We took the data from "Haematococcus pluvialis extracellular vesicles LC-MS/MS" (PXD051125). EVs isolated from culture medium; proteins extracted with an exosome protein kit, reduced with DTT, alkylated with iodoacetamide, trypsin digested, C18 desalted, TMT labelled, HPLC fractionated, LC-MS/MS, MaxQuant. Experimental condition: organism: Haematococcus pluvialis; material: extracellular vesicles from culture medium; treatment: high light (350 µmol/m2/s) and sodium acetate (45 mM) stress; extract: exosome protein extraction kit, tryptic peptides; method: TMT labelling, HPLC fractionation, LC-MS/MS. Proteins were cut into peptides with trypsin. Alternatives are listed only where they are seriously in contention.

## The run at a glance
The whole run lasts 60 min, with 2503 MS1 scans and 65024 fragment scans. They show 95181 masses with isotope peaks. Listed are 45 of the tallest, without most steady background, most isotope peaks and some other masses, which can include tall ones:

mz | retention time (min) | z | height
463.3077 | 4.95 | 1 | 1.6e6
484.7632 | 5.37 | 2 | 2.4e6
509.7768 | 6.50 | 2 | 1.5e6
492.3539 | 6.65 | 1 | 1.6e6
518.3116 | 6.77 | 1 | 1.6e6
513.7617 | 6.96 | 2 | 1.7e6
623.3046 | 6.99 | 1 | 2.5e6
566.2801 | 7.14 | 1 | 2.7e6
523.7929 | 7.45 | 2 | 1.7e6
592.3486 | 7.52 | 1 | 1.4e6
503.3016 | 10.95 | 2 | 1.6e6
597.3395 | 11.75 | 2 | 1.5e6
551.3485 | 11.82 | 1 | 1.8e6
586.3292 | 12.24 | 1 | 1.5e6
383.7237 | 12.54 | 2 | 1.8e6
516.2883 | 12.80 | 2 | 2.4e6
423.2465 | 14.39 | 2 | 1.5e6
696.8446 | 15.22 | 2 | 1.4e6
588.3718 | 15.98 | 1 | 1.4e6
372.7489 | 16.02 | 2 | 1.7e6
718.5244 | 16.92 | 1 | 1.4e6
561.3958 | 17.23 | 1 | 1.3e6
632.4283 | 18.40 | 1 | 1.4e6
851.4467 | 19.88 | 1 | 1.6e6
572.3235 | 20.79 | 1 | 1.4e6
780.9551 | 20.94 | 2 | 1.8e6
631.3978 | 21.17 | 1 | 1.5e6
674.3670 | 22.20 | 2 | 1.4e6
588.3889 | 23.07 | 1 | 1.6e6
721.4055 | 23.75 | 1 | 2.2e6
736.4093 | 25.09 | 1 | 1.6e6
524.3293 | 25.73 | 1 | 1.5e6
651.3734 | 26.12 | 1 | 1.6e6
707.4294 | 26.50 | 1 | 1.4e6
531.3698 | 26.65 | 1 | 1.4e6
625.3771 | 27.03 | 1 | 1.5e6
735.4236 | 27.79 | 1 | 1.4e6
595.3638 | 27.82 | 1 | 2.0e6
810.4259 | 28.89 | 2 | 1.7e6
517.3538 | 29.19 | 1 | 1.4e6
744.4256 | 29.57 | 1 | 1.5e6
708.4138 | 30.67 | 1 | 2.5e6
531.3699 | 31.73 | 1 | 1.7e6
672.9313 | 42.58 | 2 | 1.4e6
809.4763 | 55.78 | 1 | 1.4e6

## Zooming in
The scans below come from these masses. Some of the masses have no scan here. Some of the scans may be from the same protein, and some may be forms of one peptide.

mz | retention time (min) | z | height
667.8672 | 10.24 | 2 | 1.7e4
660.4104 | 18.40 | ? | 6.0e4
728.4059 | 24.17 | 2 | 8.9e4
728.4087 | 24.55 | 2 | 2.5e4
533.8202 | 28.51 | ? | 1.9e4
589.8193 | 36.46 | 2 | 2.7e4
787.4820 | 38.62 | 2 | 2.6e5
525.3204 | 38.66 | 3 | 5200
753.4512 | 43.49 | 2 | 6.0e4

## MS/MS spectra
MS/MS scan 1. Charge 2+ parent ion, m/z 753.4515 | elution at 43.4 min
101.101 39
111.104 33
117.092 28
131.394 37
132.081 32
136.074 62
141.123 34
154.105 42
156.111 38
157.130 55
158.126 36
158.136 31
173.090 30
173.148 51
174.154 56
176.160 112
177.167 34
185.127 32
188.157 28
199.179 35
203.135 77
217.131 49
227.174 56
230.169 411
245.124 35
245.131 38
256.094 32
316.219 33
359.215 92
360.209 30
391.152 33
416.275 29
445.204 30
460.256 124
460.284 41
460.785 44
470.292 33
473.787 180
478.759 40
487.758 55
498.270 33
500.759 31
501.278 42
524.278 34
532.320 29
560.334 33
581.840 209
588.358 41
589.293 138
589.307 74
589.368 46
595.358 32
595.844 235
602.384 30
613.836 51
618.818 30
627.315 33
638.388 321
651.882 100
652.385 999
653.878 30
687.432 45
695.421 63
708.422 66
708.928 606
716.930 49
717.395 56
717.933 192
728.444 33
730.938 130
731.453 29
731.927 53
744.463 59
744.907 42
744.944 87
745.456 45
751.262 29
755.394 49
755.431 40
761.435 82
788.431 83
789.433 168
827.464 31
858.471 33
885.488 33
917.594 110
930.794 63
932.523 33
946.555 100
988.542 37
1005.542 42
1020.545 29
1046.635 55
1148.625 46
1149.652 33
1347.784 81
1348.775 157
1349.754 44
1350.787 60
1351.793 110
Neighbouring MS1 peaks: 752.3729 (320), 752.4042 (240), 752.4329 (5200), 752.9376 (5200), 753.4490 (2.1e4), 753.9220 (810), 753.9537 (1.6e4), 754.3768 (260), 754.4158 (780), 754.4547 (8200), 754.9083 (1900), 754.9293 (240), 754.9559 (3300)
Candidates: {"(tmt)-ETEK(tmt)PFLLA": "almost certain, 98%"}
Ions assigned: 185.127 y2-18, 203.135 y2, 230.169 intact tag, 316.219 y3, 359.215 b1, 460.256 b2, 473.787 b4(2+), 560.334 y5, 589.307 b3, 595.844 b6(2+), 602.384 int K(tmt)PF, 652.385 b7(2+), 708.928 b8(2+), 744.944 precursor-17(2+), 917.594 y6, 946.555 b4, 1046.635 y7

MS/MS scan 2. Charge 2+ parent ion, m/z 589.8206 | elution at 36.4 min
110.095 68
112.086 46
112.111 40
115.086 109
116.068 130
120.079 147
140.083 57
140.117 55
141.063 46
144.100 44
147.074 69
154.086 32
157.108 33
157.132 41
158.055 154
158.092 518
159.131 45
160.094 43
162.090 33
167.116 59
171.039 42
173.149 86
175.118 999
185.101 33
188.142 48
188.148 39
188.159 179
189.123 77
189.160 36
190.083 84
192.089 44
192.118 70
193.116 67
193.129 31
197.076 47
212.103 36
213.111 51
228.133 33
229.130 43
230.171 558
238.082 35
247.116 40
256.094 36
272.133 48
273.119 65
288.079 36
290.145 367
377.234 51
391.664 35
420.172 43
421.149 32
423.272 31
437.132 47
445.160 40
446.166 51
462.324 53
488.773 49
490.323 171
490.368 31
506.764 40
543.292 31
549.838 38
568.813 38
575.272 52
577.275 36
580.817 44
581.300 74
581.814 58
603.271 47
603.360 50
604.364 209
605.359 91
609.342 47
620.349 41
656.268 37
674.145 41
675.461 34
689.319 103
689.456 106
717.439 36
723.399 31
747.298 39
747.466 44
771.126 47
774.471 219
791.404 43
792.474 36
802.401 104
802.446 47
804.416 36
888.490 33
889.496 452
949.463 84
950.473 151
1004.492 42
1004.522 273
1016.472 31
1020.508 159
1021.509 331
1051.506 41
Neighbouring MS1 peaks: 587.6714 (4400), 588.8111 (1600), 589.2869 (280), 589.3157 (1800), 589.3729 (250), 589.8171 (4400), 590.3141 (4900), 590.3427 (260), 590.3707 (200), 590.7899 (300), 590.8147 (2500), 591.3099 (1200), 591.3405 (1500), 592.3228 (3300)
Candidates: {"(tmt)-FINLGDDR": "almost certain, 98%"}
Ions assigned: 112.086 immonium R-17, 120.079 immonium F, 157.108 y1-18, 158.092 y1-17, 175.118 y1, 228.133 int IN, 230.171 intact tag, 272.133 y2-18, 273.119 y2-17, 290.145 y2, 377.234 b1, 445.160 y4-17, 462.324 a2, 490.323 b2, 575.272 y5, 580.817 precursor-18(2+), 581.300 precursor-17(2+), 604.364 b3, 689.319 y6, 689.456 a4, 717.439 b4, 774.471 b5, 802.401 y7, 889.496 b6, 1004.522 b7

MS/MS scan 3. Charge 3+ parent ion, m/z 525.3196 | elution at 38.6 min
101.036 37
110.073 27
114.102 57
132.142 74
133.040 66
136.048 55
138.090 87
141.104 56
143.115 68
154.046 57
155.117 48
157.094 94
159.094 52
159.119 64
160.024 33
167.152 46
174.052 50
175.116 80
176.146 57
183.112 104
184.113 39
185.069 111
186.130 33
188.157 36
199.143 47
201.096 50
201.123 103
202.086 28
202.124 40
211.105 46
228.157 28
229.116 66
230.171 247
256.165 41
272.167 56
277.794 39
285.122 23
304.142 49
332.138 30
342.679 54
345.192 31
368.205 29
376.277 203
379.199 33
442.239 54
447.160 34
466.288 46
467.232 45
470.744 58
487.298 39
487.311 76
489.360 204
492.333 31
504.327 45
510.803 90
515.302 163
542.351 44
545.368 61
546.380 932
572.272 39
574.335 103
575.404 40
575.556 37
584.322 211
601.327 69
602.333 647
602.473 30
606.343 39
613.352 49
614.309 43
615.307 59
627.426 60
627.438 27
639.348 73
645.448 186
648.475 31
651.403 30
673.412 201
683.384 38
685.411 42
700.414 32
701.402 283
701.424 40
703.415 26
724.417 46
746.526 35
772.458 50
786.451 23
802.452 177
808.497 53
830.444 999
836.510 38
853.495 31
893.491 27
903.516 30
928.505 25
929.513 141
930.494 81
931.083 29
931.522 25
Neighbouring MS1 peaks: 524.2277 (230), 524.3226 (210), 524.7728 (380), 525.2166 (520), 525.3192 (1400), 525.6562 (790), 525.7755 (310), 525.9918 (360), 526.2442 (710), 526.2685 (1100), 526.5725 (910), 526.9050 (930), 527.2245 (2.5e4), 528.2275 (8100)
Candidates: {"(tmt)-VGESVEVVGLK(tmt)": "almost certain, 99%"}
Ions assigned: 199.143 int VV, 201.123 int VE-28, 229.116 int VE, 230.171 intact tag, 256.165 int VVG, 376.277 y1, 487.311 a3, 489.360 y2, 515.302 b3, 546.380 y3, 574.335 a4, 584.322 b4-18, 602.333 b4, 627.438 y4-18, 645.448 y4, 673.412 a5, 701.402 b5, 802.452 a6, 830.444 b6, 929.513 b7

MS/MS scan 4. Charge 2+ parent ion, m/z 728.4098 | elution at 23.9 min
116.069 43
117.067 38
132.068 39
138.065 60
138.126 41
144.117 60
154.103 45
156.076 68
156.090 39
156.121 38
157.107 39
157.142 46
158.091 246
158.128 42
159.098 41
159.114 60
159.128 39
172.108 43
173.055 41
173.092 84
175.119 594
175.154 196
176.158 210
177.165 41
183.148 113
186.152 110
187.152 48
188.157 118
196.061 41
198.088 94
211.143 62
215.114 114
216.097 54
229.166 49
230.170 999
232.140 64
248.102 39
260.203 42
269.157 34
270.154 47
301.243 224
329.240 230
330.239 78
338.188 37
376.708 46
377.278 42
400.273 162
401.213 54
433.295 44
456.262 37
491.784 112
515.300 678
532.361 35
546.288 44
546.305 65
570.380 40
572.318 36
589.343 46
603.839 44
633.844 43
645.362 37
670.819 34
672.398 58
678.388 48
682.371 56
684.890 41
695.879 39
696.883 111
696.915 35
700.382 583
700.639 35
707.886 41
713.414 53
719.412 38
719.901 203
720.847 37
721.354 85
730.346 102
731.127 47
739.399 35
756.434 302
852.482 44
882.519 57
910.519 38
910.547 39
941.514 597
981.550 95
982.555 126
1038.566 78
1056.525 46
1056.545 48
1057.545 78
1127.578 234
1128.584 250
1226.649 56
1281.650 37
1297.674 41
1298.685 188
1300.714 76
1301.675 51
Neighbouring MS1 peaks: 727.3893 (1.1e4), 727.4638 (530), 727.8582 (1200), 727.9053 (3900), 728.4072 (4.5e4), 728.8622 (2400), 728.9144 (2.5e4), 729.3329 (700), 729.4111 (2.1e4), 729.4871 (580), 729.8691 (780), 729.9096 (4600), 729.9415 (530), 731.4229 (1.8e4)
Candidates: {"(tmt)-VADGQPLAGSVGR": "almost certain, 99%"}
Ions assigned: 157.107 y1-18, 158.091 y1-17, 173.055 int DG, 175.119 y1, 183.148 int PL-28, 198.088 int AGS-18, 211.143 int PL, 215.114 y2-17, 216.097 int AGS, 230.170 intact tag, 232.140 y2, 301.243 a1, 329.240 b1, 400.273 b2, 401.213 y4-17, 515.300 b3, 546.305 y6, 572.318 b4, 682.371 b5-18, 700.382 b5, 719.412 precursor-18(2+), 719.901 precursor-17(2+), 739.399 y8-17, 756.434 y8, 882.519 a7, 910.519 b7, 941.514 y10, 981.550 b8, 1038.566 b9, 1056.545 y11, 1127.578 y12, 1128.584 y12 isotope

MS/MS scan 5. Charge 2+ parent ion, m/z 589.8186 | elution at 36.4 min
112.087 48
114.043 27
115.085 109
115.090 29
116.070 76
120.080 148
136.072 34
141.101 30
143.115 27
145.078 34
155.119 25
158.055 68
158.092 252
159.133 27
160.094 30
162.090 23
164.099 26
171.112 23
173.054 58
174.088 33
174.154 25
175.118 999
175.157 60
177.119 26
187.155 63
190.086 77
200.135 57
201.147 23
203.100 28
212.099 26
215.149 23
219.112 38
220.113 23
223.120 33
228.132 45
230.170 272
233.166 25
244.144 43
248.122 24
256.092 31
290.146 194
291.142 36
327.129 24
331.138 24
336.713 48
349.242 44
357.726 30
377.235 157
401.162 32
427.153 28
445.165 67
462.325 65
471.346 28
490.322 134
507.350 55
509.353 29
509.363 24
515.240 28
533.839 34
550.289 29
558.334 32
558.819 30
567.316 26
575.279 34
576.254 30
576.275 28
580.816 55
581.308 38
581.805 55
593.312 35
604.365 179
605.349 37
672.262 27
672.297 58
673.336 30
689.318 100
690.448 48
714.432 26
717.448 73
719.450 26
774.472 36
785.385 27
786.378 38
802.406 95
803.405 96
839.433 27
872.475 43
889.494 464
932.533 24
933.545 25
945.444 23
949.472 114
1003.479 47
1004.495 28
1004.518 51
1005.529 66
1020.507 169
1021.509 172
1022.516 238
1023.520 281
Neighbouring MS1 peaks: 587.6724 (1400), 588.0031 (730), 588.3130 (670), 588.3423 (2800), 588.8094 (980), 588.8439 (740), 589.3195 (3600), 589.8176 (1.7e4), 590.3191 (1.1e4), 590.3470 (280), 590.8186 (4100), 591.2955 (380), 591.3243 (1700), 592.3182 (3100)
Same precursor as scan 2 and at about the same time. Recurring here: scan 2's b5, b6, b7, y1, y2, y5, y6 and y7.
Candidates: {"(tmt)-FINLGDDR": "almost certain, 99%"}
Ions assigned: 112.087 immonium R-17, 120.080 immonium F, 158.092 y1-17, 171.112 int LG, 173.054 int GD, 175.118 y1, 228.132 int IN, 230.170 intact tag, 290.146 y2, 349.242 a1, 377.235 b1, 445.165 y4-17, 462.325 a2, 490.322 b2, 575.279 y5, 580.816 precursor-18(2+), 581.308 precursor-17(2+), 581.805 precursor-17(2+) isotope, 604.365 b3, 672.297 y6-17, 689.318 y6, 717.448 b4, 774.472 b5, 785.385 y7-17, 802.406 y7, 803.405 y7 isotope, 872.475 b6-17, 889.494 b6, 1004.518 b7

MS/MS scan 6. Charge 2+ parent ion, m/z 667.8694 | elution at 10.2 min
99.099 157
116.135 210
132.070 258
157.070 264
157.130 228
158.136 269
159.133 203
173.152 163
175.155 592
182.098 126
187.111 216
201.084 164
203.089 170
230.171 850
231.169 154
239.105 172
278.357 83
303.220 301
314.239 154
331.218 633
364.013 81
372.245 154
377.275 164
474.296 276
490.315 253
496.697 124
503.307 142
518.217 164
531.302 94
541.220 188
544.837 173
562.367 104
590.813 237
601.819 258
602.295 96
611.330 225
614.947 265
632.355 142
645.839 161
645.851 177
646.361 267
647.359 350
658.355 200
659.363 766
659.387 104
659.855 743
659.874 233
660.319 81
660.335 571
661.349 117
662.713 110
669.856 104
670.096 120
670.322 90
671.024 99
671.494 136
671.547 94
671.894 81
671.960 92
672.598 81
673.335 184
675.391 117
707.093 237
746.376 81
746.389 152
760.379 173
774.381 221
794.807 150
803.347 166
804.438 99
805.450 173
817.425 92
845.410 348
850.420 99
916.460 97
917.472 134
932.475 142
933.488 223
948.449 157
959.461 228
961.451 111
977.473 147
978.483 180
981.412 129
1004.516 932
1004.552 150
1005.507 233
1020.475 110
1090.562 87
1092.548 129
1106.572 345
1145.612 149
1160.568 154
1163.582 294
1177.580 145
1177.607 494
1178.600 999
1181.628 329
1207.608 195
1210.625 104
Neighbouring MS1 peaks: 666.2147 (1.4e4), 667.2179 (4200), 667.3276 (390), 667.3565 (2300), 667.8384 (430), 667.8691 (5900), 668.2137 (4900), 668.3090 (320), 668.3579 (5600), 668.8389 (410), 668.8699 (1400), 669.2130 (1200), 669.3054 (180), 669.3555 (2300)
Candidates: {"(tmt)-TAEENANK(tmt)": "almost certain, 99%"}
Ions assigned: 230.171 intact tag, 303.220 a1, 331.218 b1, 490.315 y2, 503.307 a3, 531.302 b3, 659.363 precursor-17(2+), 660.335 b4, 675.391 y4, 746.389 a5, 774.381 b5, 804.438 y5, 817.425 a6, 845.410 b6, 916.460 y6-17, 933.488 y6, 959.461 b7, 1004.516 y7

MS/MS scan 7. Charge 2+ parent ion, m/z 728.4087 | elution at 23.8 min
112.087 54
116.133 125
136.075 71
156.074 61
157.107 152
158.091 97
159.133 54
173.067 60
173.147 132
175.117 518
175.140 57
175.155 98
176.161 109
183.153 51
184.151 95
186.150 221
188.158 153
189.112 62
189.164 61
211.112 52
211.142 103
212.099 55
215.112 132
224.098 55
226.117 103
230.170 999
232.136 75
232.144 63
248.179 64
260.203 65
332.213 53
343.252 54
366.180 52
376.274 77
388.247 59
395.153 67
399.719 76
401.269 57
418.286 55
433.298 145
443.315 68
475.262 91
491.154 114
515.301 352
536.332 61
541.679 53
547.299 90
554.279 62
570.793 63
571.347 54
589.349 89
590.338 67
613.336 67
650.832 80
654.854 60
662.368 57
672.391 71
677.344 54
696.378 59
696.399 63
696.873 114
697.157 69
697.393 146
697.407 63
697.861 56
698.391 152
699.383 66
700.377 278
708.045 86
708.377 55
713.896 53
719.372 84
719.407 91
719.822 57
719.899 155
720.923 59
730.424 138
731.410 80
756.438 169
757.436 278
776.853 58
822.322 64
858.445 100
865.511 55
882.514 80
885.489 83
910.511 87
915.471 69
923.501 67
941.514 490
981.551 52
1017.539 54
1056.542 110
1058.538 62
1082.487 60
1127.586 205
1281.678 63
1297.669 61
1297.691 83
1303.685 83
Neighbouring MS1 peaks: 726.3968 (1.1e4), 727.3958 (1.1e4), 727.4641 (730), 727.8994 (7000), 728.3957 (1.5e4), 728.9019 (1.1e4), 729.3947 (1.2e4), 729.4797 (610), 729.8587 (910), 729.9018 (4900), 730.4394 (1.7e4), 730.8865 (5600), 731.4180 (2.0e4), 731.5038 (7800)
The same precursor as scan 4 and at about the same time. Shared peaks include scan 4's b7, b8, y1, y2, y8, y10, y11 and y12.
Candidates: {"(tmt)-VADGQPLAGSVGR": "almost certain, 99%"}
Ions assigned: 112.087 immonium R-17, 157.107 y1-18, 158.091 y1-17, 175.117 y1, 215.112 y2-17, 230.170 intact tag, 232.144 y2, 475.262 y5, 515.301 b3, 672.391 a5, 700.377 b5, 719.407 precursor-18(2+), 719.899 precursor-17(2+), 756.438 y8, 910.511 b7, 923.501 y10-18, 941.514 y10, 981.551 b8, 1056.542 y11, 1127.586 y12, 1281.678 b12

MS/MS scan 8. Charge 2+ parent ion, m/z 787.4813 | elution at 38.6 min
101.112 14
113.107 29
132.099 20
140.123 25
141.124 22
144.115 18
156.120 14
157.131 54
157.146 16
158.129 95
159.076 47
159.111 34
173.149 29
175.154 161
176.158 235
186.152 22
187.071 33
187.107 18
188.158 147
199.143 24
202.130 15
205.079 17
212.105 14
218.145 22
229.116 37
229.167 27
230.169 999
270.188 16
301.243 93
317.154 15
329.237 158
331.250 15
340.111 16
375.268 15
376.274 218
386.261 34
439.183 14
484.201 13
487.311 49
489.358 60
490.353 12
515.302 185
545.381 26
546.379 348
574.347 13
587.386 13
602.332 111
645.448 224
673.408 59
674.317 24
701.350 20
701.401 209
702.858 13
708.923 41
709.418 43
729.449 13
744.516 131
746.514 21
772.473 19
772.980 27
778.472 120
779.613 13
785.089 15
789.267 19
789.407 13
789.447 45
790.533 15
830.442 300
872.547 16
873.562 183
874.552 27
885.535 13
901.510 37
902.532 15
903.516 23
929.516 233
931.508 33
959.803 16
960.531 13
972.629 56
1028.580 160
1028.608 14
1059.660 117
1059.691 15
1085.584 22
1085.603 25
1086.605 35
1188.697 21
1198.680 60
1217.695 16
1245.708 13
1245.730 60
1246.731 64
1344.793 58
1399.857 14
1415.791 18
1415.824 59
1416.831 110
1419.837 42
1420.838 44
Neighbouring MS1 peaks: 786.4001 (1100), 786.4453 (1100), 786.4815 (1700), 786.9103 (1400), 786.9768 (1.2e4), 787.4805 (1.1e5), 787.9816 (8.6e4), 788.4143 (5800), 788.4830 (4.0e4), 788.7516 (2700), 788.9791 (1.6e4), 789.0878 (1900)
The same neutral mass as scan 3, in a different charge state and at about the same time. Shared peaks include that scan's b4, b5, b6, b7, y1, y2, y3 and y4.
Candidates: {"(tmt)-VGESVEVVGLK(tmt)": "almost certain, 99%"}
Ions assigned: 159.076 int GE-28, 159.111 int SV-28, 187.071 int GE, 187.107 int SV, 199.143 int VV, 229.116 int VE, 230.169 intact tag, 301.243 a1, 329.237 b1, 376.274 y1, 386.261 b2, 487.311 a3, 489.358 y2, 515.302 b3, 546.379 y3, 602.332 b4, 645.448 y4, 673.408 a5, 701.401 b5, 744.516 y5, 778.472 precursor-18(2+), 830.442 b6, 873.562 y6, 929.516 b7, 972.629 y7, 1028.580 b8, 1059.660 y8, 1085.603 b9, 1188.697 y9, 1198.680 b10, 1245.730 y10, 1246.731 y10 isotope

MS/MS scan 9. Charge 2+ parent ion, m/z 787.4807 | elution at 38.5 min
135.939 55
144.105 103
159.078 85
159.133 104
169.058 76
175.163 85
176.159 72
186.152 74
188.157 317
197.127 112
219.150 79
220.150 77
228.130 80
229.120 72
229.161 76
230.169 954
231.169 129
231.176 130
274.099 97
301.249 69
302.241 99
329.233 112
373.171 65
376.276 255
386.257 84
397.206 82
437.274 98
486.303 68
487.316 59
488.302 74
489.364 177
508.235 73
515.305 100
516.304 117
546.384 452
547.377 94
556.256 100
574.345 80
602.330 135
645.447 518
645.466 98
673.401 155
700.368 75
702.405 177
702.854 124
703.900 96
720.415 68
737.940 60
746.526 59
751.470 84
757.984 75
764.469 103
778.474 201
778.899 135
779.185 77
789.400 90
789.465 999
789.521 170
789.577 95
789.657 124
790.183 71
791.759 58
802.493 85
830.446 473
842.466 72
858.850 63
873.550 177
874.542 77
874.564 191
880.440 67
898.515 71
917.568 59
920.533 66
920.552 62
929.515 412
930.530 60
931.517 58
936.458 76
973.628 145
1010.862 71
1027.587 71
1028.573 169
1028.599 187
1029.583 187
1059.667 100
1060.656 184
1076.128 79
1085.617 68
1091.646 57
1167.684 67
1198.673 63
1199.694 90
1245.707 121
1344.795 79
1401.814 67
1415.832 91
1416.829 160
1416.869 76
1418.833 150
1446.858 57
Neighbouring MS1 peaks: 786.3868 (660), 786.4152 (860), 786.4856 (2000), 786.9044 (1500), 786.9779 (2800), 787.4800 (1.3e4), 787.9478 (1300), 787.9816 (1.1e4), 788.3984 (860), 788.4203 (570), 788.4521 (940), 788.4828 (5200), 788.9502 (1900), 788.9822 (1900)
The same precursor as scan 8 and at about the same time. Shared peaks include that scan's b10, y1, y2, y3, y4, y6, y8 and y10.
Candidates: {"(tmt)-VGESVEVVGLK(tmt)": "almost certain, 99%"}
Ions assigned: 230.169 intact tag, 301.249 a1, 329.233 b1, 373.171 int GESV, 376.276 y1, 386.257 b2, 487.316 a3, 489.364 y2, 515.305 b3, 546.384 y3, 602.330 b4, 645.447 y4, 778.474 precursor-18(2+), 830.446 b6, 873.550 y6, 929.515 b7, 1028.573 b8, 1029.583 b8 isotope, 1059.667 y8, 1085.617 b9, 1198.673 b10, 1245.707 y10

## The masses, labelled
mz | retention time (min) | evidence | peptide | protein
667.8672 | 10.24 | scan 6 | (tmt)-TAEENANK(tmt) | tufA
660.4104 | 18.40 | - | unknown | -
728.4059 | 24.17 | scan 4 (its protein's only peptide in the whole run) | (tmt)-VADGQPLAGSVGR | MFS domain-containing protein (A0A6A0AKA9) (rests on one peptide)
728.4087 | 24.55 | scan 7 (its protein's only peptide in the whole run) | (tmt)-VADGQPLAGSVGR | MFS domain-containing protein (A0A6A0AKA9) (rests on one peptide)
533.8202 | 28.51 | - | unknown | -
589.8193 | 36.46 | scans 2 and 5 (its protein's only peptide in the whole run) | (tmt)-FINLGDDR | Guanine aminohydrolase (A0A699Y8Y0) (rests on one peptide)
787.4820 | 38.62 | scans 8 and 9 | (tmt)-VGESVEVVGLK(tmt) | tufA
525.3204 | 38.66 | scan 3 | (tmt)-VGESVEVVGLK(tmt) | tufA
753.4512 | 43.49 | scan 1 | (tmt)-ETEK(tmt)PFLLA | tufA

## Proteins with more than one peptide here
- Scans 1, 3, 6, 8 and 9: 3 peptides of Elongation factor Tu, chloroplastic (tufA, A0A2K9YRK3, Haematococcus lacustris). These scans cover residues 225-233, 258-268 and 375-382 of its 427 residues.